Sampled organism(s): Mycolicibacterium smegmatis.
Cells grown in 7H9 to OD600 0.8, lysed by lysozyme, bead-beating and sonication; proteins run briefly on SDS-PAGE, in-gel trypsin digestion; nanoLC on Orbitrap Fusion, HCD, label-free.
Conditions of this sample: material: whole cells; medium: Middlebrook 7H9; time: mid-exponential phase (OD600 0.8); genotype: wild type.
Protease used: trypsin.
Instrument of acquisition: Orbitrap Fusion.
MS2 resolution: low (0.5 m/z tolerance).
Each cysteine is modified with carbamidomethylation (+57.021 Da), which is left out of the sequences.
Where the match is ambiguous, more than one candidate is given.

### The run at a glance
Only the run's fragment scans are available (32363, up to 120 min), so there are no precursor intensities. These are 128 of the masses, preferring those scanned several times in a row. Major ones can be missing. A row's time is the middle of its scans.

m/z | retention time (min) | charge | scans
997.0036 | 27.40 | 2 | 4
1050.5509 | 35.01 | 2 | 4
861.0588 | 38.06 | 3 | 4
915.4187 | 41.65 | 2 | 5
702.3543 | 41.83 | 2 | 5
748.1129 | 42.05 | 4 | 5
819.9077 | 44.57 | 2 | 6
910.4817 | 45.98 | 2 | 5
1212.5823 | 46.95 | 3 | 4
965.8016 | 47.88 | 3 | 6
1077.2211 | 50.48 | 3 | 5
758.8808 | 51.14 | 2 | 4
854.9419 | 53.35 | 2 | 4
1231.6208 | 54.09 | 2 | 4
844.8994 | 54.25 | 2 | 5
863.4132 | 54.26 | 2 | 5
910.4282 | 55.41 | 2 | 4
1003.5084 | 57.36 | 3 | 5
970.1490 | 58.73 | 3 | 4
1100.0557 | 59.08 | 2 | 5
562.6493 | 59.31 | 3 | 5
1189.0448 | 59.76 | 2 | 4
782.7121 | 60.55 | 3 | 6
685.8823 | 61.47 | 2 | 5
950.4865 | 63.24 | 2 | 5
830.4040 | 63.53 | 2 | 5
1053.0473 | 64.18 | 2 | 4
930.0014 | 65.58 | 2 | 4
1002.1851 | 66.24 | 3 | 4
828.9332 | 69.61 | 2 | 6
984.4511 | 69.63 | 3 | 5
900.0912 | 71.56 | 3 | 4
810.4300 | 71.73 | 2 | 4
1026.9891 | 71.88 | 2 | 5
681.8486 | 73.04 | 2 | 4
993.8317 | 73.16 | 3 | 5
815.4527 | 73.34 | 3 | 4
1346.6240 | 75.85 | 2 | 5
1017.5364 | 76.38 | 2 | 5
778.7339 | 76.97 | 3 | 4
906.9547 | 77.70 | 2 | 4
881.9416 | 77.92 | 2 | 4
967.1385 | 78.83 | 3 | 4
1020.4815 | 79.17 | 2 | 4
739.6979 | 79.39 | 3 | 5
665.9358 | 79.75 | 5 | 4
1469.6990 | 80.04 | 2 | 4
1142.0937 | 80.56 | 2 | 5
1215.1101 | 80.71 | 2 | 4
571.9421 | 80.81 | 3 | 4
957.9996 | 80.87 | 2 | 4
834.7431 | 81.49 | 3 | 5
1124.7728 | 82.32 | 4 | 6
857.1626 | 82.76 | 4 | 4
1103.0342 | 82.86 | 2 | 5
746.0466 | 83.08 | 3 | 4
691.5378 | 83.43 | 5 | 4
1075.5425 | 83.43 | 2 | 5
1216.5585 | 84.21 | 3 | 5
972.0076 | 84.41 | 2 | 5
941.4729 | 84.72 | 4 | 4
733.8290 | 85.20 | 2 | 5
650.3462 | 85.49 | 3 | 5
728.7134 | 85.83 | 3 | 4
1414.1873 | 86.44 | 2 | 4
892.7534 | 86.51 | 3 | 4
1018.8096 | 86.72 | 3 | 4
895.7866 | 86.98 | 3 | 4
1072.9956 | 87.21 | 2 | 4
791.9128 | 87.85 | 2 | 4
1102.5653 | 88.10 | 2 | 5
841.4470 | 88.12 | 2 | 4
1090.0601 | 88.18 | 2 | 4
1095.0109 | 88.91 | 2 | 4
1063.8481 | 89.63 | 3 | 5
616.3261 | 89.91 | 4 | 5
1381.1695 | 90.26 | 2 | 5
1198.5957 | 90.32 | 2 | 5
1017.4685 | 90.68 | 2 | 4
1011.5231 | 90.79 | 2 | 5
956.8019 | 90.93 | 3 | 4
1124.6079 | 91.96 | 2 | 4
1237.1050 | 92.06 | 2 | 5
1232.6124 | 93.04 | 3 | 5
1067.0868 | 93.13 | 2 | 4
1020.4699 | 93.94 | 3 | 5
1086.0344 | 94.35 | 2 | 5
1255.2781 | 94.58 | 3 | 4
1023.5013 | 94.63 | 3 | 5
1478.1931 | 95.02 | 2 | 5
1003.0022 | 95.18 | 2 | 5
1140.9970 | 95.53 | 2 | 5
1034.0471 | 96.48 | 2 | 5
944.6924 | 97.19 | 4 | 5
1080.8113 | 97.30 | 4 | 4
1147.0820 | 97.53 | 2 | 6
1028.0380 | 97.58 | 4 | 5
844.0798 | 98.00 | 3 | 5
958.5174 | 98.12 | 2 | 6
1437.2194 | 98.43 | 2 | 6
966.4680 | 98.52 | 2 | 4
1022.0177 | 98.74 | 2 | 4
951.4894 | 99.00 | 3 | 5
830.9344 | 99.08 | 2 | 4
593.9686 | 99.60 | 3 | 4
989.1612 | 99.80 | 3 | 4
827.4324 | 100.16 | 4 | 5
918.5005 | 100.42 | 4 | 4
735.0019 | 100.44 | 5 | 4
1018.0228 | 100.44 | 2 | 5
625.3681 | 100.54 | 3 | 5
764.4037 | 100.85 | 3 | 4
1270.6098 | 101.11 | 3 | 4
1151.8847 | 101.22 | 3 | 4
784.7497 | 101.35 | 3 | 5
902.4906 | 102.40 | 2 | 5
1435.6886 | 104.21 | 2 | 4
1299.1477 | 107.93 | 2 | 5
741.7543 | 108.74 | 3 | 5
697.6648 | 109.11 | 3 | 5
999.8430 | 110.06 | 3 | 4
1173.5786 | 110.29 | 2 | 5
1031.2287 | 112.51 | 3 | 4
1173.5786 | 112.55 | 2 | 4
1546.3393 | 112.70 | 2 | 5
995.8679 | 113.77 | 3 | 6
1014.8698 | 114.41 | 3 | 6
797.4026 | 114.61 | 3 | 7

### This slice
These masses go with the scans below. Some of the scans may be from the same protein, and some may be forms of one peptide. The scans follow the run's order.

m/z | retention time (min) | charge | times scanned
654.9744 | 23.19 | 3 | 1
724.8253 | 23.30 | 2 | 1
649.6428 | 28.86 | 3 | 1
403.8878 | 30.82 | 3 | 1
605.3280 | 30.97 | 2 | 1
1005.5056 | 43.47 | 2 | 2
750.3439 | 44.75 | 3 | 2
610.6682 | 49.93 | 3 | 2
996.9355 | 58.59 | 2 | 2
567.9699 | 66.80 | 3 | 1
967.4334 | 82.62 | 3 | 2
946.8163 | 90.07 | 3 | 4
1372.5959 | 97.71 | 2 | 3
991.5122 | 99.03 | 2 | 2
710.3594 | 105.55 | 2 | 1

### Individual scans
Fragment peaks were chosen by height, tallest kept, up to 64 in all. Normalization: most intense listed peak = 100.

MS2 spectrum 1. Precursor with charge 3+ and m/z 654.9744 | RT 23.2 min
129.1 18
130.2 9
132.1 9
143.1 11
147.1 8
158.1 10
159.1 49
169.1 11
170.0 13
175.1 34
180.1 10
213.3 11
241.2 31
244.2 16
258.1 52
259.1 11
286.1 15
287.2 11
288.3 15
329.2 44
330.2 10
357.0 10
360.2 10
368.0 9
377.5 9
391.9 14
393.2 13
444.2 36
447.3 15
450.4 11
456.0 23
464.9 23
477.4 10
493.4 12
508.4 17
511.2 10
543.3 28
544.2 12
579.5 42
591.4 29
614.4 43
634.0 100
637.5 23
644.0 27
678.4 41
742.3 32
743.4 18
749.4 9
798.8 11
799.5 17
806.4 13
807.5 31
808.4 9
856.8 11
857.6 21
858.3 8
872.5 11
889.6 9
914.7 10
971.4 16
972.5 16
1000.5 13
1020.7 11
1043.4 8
Candidate sequences:
1. WVGRGDKEGGDGAAVDAM[Oxidation]R (prob. 0.99)
Ion assignments: 175.1 = y1+ | 393.2 = y3+ | 508.4 = y4+ | 678.4 = y6+ | 749.4 = y7+ | 806.4 = y8+ | 286.1 = b2+ | 799.5 = b7+ | 464.9 = b8++ | 493.4 = b9++ | 579.5 = b11++ | 258.1 = a2+ | 159.1 = Imm-W

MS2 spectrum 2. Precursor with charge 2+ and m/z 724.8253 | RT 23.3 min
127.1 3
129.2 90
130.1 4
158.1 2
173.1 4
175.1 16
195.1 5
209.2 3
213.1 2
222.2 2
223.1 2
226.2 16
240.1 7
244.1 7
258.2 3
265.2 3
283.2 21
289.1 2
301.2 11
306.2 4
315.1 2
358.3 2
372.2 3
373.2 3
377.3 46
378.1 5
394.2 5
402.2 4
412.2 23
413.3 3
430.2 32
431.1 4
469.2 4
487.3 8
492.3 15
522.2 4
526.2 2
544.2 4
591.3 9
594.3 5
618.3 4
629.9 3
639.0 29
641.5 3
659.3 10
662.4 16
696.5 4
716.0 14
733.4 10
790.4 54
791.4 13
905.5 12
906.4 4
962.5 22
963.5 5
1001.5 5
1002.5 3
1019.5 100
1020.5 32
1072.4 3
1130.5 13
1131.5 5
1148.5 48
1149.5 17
Candidate sequences:
1. GDKEGGDGAAVDAMR (prob. 0.99)
Ion assignments: 175.1 = y1+ | 306.2 = y2+ | 377.3 = y3+ | 492.3 = y4+ | 591.3 = y5+ | 662.4 = y6+ | 733.4 = y7+ | 790.4 = y8+ | 905.5 = y9+ | 962.5 = y10+ | 1019.5 = y11+ | 1148.5 = y12+ | 639.0 = y13++ | 696.5 = y14++ | 173.1 = b2+ | 301.2 = b3+ | 430.2 = b4+ | 487.3 = b5+ | 544.2 = b6+ | 659.3 = b7+ | 1072.4 = b12+ | 158.1 = y1-NH3+ | 289.1 = y2-NH3+ | 1001.5 = y11-H2O+ | 1130.5 = y12-H2O+ | 283.2 = b3-H2O+ | 412.2 = b4-H2O+ | 469.2 = b5-H2O+ | 526.2 = b6-H2O+ | 402.2 = a4+ | 716.0 = precursor-H2O++ | 378.1 = y3+ iso1 | 431.1 = b4+ iso1 | 791.4 = y8+ iso1 | 906.4 = y9+ iso1 | 963.5 = y10+ iso1 | 1020.5 = y11+ iso1 | 1149.5 = y12+ iso1

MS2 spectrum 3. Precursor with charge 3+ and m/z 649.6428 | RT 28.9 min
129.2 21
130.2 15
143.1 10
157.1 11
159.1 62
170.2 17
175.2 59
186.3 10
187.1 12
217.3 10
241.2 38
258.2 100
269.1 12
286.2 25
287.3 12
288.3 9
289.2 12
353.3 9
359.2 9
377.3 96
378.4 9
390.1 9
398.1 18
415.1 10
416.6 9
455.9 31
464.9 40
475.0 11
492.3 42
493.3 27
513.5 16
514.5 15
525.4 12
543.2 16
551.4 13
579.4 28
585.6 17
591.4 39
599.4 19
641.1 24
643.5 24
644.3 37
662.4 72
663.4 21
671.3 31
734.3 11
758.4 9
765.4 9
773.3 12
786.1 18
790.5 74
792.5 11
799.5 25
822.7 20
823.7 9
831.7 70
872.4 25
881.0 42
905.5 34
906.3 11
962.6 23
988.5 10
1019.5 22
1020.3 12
Relative to scan 1, this peptide measures about 15.99 Da lighter. Recurring here: scan 1's b2+, b7+, b11++ and y1+. Moved by the same mass: that scan's y3+ to 377.3, y4+ to 492.3, y6+ to 662.4, y8+ to 790.5.
Candidate sequences:
1. WVGRGDKEGGDGAAVDAMR (prob. 0.99)
Ion assignments: 175.2 = y1+ | 377.3 = y3+ | 492.3 = y4+ | 591.4 = y5+ | 662.4 = y6+ | 790.5 = y8+ | 905.5 = y9+ | 962.6 = y10+ | 1019.5 = y11+ | 831.7 = y17++ | 881.0 = y18++ | 286.2 = b2+ | 671.3 = b6+ | 799.5 = b7+ | 579.4 = b11++ | 643.5 = b13++ | 786.1 = b16++ | 289.2 = y2-NH3+ | 258.2 = a2+ | 464.9 = b8++ or y14+++ | 159.1 = Imm-W | 378.4 = y3+ iso1 | 663.4 = y6+ iso1 | 906.3 = y9+ iso1 | 1020.3 = y11+ iso1

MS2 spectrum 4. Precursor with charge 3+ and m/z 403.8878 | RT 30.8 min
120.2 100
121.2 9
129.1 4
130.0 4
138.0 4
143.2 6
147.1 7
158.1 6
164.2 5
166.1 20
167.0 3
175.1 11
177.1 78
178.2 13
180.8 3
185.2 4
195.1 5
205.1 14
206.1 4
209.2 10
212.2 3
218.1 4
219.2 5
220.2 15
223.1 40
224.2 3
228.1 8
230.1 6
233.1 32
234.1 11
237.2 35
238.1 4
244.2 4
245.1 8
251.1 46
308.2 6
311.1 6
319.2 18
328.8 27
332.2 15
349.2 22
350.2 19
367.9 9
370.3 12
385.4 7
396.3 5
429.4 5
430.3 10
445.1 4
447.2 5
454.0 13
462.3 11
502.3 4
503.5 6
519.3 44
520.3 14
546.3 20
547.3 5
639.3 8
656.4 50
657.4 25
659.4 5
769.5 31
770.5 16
Candidate sequences:
1. GFVHLHGLSSR (prob. 0.99)
Ion assignments: 175.1 = y1+ | 349.2 = y3+ | 462.3 = y4+ | 519.3 = y5+ | 656.4 = y6+ | 328.8 = y6++ | 769.5 = y7+ | 454.0 = y8++ | 503.5 = y9++ | 205.1 = b2+ | 158.1 = y1-NH3+ | 244.2 = y2-H2O+ | 245.1 = y2-NH3+ | 332.2 = y3-NH3+ | 502.3 = y5-NH3+ | 639.3 = y6-NH3+ | 177.1 = a2+ | 120.2 = Imm-F | 520.3 = y5+ iso1 | 657.4 = y6+ iso1 | 770.5 = y7+ iso1

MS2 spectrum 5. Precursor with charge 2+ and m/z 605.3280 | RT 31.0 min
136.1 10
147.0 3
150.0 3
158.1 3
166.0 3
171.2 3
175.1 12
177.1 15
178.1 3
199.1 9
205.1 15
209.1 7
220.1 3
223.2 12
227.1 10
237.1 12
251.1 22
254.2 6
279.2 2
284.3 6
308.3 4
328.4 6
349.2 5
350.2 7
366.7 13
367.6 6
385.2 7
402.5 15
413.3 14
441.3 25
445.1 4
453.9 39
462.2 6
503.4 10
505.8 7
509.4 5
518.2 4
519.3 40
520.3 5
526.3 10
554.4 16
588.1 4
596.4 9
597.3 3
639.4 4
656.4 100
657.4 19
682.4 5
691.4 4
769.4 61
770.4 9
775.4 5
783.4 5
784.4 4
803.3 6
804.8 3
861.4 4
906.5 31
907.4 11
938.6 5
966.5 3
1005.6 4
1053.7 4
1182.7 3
Same neutral mass as scan 4, at another charge and at about the same time. Recurring here: that scan's y1+, y3+, y4+, y5+, y6+, y7+, y8++ and y9++.
Candidate sequences:
1. GFVHLHGLSSR (prob. 0.99)
Ion assignments: 175.1 = y1+ | 349.2 = y3+ | 462.2 = y4+ | 519.3 = y5+ | 656.4 = y6+ | 769.4 = y7+ | 385.2 = y7++ | 906.5 = y8+ | 453.9 = y8++ | 1005.6 = y9+ | 503.4 = y9++ | 205.1 = b2+ | 441.3 = b4+ | 554.4 = b5+ | 691.4 = b6+ | 861.4 = b8+ | 158.1 = y1-NH3+ | 251.1 = y5-H2O++ | 639.4 = y6-NH3+ | 177.1 = a2+ | 413.3 = a4+ | 596.4 = precursor-H2O++ | 520.3 = y5+ iso1 | 657.4 = y6+ iso1 | 770.4 = y7+ iso1 | 907.4 = y8+ iso1

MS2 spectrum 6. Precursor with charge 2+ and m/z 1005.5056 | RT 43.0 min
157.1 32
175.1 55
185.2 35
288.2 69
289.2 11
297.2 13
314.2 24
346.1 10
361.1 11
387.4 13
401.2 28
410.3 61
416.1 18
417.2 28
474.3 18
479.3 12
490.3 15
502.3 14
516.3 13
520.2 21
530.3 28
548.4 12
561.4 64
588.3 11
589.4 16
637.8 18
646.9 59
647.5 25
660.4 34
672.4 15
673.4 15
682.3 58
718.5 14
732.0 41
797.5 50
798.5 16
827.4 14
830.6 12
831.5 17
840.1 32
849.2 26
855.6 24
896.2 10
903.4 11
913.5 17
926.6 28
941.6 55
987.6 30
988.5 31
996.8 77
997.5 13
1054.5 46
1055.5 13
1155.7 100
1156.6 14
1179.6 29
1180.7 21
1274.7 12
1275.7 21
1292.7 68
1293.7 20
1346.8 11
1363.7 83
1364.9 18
Candidate sequences:
1. ALESFVAHTQEHVSGEIR (prob. 0.99)
Ion assignments: 175.1 = y1+ | 288.2 = y2+ | 417.2 = y3+ | 474.3 = y4+ | 561.4 = y5+ | 660.4 = y6+ | 797.5 = y7+ | 926.6 = y8+ | 1054.5 = y9+ | 1155.7 = y10+ | 1292.7 = y11+ | 646.9 = y11++ | 1363.7 = y12+ | 682.3 = y12++ | 732.0 = y13++ | 849.2 = y15++ | 913.5 = y16++ | 185.2 = b2+ | 314.2 = b3+ | 401.2 = b4+ | 548.4 = b5+ | 647.5 = b6+ | 718.5 = b7+ | 855.6 = b8+ | 1274.7 = y11-H2O+ | 1275.7 = y11-NH3+ | 297.2 = b3-NH3+ | 530.3 = b5-H2O+ | 520.2 = a5+ | 827.4 = a8+ | 157.1 = a2+ or y1-H2O+ | 996.8 = precursor-H2O++ | 798.5 = y7+ iso1 | 1055.5 = y9+ iso1 | 1156.6 = y10+ iso1 | 1293.7 = y11+ iso1 | 1364.9 = y12+ iso1

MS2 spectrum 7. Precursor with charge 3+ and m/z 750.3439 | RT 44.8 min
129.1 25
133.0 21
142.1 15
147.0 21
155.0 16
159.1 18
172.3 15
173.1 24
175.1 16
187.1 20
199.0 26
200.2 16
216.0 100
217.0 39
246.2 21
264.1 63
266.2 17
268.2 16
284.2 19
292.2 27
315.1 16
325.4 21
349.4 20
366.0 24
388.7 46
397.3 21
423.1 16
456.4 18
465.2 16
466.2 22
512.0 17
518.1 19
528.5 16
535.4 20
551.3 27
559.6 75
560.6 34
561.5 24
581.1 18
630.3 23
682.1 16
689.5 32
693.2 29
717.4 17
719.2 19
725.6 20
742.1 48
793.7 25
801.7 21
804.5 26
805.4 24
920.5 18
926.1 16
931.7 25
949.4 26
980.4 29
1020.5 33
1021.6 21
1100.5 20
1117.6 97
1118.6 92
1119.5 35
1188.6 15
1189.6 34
Candidate sequences:
1. CMGGEIQATLAPTDDEERQK (prob. 0.99)
Ion assignments: 689.5 = y5+ | 804.5 = y6+ | 1020.5 = y8+ | 1117.6 = y9+ | 559.6 = y9++ | 1188.6 = y10+ | 397.3 = y10+++ | 801.7 = y14++ | 292.2 = b2+ | 388.7 = b7++ | 129.1 = y1-H2O+ | 1100.5 = y9-NH3+ | 630.3 = b6-H2O+ | 133.0 = a1+ | 264.1 = a2+ | 1021.6 = y8+ iso1

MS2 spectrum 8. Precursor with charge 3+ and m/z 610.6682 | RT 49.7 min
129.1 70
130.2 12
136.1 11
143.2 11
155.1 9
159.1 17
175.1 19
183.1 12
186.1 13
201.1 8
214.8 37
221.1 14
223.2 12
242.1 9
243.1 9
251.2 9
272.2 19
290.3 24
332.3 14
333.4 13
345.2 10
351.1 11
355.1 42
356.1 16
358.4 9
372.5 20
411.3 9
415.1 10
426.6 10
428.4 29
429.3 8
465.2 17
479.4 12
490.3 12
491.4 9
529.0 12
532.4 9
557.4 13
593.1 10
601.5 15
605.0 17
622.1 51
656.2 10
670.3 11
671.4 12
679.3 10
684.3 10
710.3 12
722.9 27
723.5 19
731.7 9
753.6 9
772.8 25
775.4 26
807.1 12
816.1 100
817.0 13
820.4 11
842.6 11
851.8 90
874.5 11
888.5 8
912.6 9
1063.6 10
Candidate sequences:
1. KASVSDITVCILDRPR (prob. 0.99)
Ion assignments: 175.1 = y1+ | 272.2 = y2+ | 428.4 = y3+ | 214.8 = y3++ | 656.2 = y5+ | 622.1 = y10++ | 415.1 = y10+++ | 679.3 = y11++ | 722.9 = y12++ | 772.8 = y13++ | 816.1 = y14++ | 851.8 = y15++ | 411.3 = y3-NH3+ | 183.1 = b2-NH3+ | 684.3 = b7-NH3+ | 605.0 = precursor-H2O+++ | 429.3 = y3+ iso1

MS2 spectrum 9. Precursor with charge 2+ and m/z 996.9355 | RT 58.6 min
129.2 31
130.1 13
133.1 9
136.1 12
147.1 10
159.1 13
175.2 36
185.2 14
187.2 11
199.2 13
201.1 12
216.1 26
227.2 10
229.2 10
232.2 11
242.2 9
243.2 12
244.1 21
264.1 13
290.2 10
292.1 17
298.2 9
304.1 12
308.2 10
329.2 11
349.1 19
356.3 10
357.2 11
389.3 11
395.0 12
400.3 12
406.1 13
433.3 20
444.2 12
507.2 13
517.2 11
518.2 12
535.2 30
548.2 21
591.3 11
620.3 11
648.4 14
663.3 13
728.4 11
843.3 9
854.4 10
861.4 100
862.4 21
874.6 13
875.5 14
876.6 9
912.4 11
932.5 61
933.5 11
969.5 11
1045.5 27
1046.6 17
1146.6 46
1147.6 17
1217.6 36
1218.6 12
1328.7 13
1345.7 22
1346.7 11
Against scan 7, the neutral mass is about 256.15 Da lighter. Shared peaks include that scan's b2+. Shifted by that mass: scan 7's y5+ to 433.3 (y3+ here), y6+ to 548.2 (y4+ here), y9+ to 861.4 (y7+ here), y10+ to 932.5 (y8+ here).
Candidate sequences:
1. CMGGEIQATLAPTDDEER (prob. 0.99)
Ion assignments: 175.2 = y1+ | 304.1 = y2+ | 433.3 = y3+ | 548.2 = y4+ | 663.3 = y5+ | 861.4 = y7+ | 932.5 = y8+ | 1045.5 = y9+ | 1146.6 = y10+ | 1217.6 = y11+ | 1345.7 = y12+ | 292.1 = b2+ | 349.1 = b3+ | 406.1 = b4+ | 535.2 = b5+ | 648.4 = b6+ | 517.2 = b5-H2O+ | 133.1 = a1+ | 264.1 = a2+ | 507.2 = a5+ | 620.3 = a6+ | 862.4 = y7+ iso1 | 933.5 = y8+ iso1 | 1046.6 = y9+ iso1 | 1147.6 = y10+ iso1 | 1218.6 = y11+ iso1 | 1346.7 = y12+ iso1

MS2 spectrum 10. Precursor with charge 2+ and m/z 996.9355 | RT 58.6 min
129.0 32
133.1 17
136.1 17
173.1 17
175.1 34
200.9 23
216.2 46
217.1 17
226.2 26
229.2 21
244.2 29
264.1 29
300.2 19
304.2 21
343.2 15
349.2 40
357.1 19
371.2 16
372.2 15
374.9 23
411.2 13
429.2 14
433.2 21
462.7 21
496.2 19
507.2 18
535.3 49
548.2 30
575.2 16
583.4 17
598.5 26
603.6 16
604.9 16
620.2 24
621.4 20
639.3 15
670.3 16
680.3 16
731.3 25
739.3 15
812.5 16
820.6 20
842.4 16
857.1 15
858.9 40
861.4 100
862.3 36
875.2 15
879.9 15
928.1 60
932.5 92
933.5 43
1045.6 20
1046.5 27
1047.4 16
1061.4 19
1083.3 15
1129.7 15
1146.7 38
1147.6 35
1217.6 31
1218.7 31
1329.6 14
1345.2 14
The same precursor as scan 9 and at about the same time. Shared peaks include scan 9's y2+, y3+, y4+, y7+, y8+, y9+, y10+ and y11+.
Candidate sequences:
1. CMGGEIQATLAPTDDEER (prob. 0.99)
Ion assignments: 175.1 = y1+ | 304.2 = y2+ | 433.2 = y3+ | 548.2 = y4+ | 861.4 = y7+ | 932.5 = y8+ | 1045.6 = y9+ | 1146.7 = y10+ | 1217.6 = y11+ | 349.2 = b3+ | 535.3 = b5+ | 1061.4 = b10+ | 133.1 = a1+ | 264.1 = a2+ | 507.2 = a5+ | 620.2 = a6+ | 862.3 = y7+ iso1 | 933.5 = y8+ iso1

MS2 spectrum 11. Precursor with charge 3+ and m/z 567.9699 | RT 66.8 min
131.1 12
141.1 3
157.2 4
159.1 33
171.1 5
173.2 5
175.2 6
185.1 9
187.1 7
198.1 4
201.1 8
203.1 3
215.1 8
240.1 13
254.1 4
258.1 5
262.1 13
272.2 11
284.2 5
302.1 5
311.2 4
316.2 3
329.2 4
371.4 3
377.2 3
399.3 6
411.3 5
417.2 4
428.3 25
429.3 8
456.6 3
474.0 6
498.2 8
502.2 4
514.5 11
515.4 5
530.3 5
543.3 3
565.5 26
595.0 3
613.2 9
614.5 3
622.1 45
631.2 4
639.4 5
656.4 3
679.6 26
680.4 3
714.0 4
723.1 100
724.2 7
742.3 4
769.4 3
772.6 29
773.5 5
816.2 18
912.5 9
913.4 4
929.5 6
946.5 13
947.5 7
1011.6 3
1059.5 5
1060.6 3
Relative to scan 8, this peptide measures about 128.09 Da lighter. Recurring here: that scan's y1+, y2+, y3+, y10++, y11++, y12++, y13++ and y14++.
Candidate sequences:
1. ASVSDITVCILDRPR (prob. 0.99)
Ion assignments: 175.2 = y1+ | 272.2 = y2+ | 428.3 = y3+ | 543.3 = y4+ | 769.4 = y6+ | 929.5 = y7+ | 565.5 = y9++ | 622.1 = y10++ | 679.6 = y11++ | 723.1 = y12++ | 772.6 = y13++ | 816.2 = y14++ | 159.1 = b2+ | 258.1 = b3+ | 411.3 = y3-NH3+ | 639.4 = y5-NH3+ | 912.5 = y7-NH3+ | 141.1 = b2-H2O+ | 240.1 = b3-H2O+ | 131.1 = a2+ | 613.2 = y10-H2O++ or y10-NH3++ | 429.3 = y3+ iso1 | 913.4 = y7-NH3+ iso1

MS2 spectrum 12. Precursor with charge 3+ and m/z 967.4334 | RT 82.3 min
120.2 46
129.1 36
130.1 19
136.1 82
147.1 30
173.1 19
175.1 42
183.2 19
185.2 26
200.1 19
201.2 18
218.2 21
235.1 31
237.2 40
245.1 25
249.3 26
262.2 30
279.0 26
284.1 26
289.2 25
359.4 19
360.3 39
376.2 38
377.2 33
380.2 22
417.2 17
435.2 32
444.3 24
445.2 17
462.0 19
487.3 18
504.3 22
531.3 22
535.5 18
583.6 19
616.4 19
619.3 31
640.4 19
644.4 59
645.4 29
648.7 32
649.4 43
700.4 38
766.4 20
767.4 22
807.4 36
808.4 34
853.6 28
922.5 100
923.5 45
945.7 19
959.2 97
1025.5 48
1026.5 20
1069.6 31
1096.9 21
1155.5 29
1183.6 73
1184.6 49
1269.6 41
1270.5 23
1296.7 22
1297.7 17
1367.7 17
Candidate sequences:
1. RSAESLYDFNLATYDEGDSFDQSAAK (prob. 0.99)
Ion assignments: 147.1 = y1+ | 218.2 = y2+ | 289.2 = y3+ | 376.2 = y4+ | 504.3 = y5+ | 619.3 = y6+ | 766.4 = y7+ | 853.6 = y8+ | 1025.5 = y10+ | 1269.6 = y12+ | 767.4 = y14++ | 444.3 = b4+ | 531.3 = b5+ | 644.4 = b6+ | 807.4 = b7+ | 922.5 = b8+ | 462.0 = b8++ | 1069.6 = b9+ | 535.5 = b9++ | 1183.6 = b10+ | 1296.7 = b11+ | 1367.7 = b12+ | 200.1 = y2-H2O+ | 487.3 = y5-NH3+ | 616.4 = a6+ | 1155.5 = a10+ | 129.1 = y1-H2O+ or a1+ | 120.2 = Imm-F | 136.1 = Imm-Y | 645.4 = b6+ iso1 | 923.5 = b8+ iso1 | 1026.5 = y10+ iso1 | 1184.6 = b10+ iso1 | 1270.5 = y12+ iso1 | 1297.7 = b11+ iso1

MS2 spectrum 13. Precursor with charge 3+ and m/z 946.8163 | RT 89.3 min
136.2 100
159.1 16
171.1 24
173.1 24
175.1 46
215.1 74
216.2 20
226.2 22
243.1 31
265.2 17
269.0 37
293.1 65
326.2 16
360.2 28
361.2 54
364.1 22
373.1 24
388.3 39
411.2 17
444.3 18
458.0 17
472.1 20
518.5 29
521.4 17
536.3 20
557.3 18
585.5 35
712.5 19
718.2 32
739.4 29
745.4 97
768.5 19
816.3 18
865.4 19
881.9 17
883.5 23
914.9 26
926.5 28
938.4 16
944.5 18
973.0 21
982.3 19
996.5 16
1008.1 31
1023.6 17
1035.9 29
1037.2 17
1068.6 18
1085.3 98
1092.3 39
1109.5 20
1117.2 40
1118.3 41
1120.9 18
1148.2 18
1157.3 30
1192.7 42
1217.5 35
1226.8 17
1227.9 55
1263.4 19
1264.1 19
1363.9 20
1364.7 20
Candidate sequences:
1. EIYEAPGAM[Oxidation]VLITAHTELEHVTLER (prob. 0.99)
Ion assignments: 175.1 = y1+ | 518.5 = y4+ | 883.5 = y7+ | 996.5 = y8+ | 1226.8 = y10+ | 1363.9 = y11+ | 718.2 = y12++ | 768.5 = y13++ | 881.9 = y15++ | 1068.6 = y19++ | 1117.2 = y20++ | 745.4 = y20+++ | 1217.5 = y22++ | 243.1 = b2+ | 865.4 = y7-H2O+ | 215.1 = a2+ | 136.2 = Imm-Y | 1364.7 = y11+ iso1

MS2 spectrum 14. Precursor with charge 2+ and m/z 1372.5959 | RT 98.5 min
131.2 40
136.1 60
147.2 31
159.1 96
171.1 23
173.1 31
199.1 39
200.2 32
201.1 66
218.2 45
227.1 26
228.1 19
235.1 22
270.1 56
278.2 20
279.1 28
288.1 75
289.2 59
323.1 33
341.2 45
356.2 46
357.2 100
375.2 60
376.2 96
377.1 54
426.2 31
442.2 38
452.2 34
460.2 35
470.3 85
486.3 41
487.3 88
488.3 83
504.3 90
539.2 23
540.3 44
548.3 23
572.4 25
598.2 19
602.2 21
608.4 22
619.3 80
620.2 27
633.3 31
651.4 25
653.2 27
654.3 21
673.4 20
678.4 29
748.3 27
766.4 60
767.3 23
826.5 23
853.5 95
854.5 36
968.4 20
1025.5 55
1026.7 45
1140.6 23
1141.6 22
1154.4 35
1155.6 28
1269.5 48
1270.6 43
Against scan 12, the neutral mass is about 156.10 Da lighter. The peaks in common include that scan's y2+, y4+, y5+, y6+, y7+, y8+, y10+ and y12+. Moved by the same mass: scan 12's b4+ to 288.1 (b3+ here), b5+ to 375.2 (b4+ here), b7+ to 651.4 (b6+ here), b11+ to 1140.6 (b10+ here).
Candidate sequences:
1. SAESLYDFNLATYDEGDSFDQSAAK (prob. 0.99)
Ion assignments: 147.2 = y1+ | 218.2 = y2+ | 376.2 = y4+ | 504.3 = y5+ | 619.3 = y6+ | 766.4 = y7+ | 853.5 = y8+ | 968.4 = y9+ | 1025.5 = y10+ | 1269.5 = y12+ | 159.1 = b2+ | 288.1 = b3+ | 375.2 = b4+ | 651.4 = b6+ | 1140.6 = b10+ | 602.2 = y6-NH3+ | 270.1 = b3-H2O+ | 357.2 = b4-H2O+ | 470.3 = b5-H2O+ | 633.3 = b6-H2O+ | 748.3 = b7-H2O+ | 131.2 = a2+ | 136.1 = Imm-Y | 620.2 = y6+ iso1 | 767.3 = y7+ iso1 | 854.5 = y8+ iso1 | 1026.7 = y10+ iso1 | 1270.6 = y12+ iso1

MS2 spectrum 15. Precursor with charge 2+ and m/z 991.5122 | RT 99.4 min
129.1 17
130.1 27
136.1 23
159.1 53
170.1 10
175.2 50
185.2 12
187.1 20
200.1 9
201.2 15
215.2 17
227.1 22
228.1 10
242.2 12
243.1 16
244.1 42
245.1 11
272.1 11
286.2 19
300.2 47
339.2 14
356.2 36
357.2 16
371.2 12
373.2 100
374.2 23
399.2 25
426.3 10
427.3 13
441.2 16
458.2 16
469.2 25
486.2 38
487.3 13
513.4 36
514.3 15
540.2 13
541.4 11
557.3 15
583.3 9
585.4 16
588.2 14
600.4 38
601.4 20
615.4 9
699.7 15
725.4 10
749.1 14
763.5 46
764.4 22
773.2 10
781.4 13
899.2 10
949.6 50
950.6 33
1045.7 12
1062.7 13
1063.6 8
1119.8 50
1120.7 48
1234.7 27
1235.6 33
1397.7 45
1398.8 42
Candidate sequences:
1. WGELVYDGLWYSPLKR (prob. 0.99)
Ion assignments: 175.2 = y1+ | 513.4 = y4+ | 600.4 = y5+ | 763.5 = y6+ | 949.6 = y7+ | 1062.7 = y8+ | 1119.8 = y9+ | 1234.7 = y10+ | 1397.7 = y11+ | 749.1 = y12++ | 244.1 = b2+ | 373.2 = b3+ | 486.2 = b4+ | 585.4 = b5+ | 286.2 = y2-NH3+ | 583.3 = y5-NH3+ | 1045.7 = y8-NH3+ | 458.2 = a4+ | 557.3 = a5+ | 136.1 = Imm-Y | 374.2 = b3+ iso1 | 487.3 = b4+ iso1 | 514.3 = y4+ iso1 | 601.4 = y5+ iso1 | 764.4 = y6+ iso1 | 950.6 = y7+ iso1 | 1063.6 = y8+ iso1 | 1398.8 = y11+ iso1

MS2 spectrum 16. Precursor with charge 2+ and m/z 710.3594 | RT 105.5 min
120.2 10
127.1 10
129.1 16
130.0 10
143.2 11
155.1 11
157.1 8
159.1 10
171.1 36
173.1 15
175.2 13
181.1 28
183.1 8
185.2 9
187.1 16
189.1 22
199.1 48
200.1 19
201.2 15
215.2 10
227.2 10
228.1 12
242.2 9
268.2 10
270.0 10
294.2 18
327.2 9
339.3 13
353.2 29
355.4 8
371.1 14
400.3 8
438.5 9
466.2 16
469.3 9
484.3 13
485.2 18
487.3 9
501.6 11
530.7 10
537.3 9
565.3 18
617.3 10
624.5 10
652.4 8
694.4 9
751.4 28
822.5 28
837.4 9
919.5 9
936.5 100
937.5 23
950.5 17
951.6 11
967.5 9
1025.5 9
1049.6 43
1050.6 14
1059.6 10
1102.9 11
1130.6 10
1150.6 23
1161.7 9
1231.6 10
Candidate sequences: unknown

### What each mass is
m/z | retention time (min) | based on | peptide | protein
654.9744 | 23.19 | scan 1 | WVGRGDKEGGDGAAVDAM[Oxidation]R | glpX
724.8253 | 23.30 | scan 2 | GDKEGGDGAAVDAMR | glpX
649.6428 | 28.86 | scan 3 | WVGRGDKEGGDGAAVDAMR | glpX
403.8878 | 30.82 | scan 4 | GFVHLHGLSSR | argG
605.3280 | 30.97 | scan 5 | GFVHLHGLSSR | argG
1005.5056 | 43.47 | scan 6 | ALESFVAHTQEHVSGEIR | argG
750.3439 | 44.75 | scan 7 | CMGGEIQATLAPTDDEERQK | glpX
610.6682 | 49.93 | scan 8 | KASVSDITVCILDRPR | glpX
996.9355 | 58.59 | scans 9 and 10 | CMGGEIQATLAPTDDEER | glpX
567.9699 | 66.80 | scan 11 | ASVSDITVCILDRPR | glpX
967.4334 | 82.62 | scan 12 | RSAESLYDFNLATYDEGDSFDQSAAK | argG
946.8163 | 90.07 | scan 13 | EIYEAPGAM[Oxidation]VLITAHTELEHVTLER | argG
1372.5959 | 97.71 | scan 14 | SAESLYDFNLATYDEGDSFDQSAAK | argG
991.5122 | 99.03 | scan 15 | WGELVYDGLWYSPLKR | argG
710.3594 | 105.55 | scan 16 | unknown | -

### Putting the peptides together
- Scans 1, 2, 3, 7, 8, 9, 10 and 11: 6 peptides of Fructose-1,6-bisphosphatase (glpX, I7FJN7). These scans cover residues 50-68, 179-194 and 251-270 of its 361 residues.
- Scans 4, 5, 6, 12, 13, 14 and 15: 6 peptides of Argininosuccinate synthase (argG, A0QYS6). These scans cover residues 270-294, 307-340 and 354-390 of its 399 residues.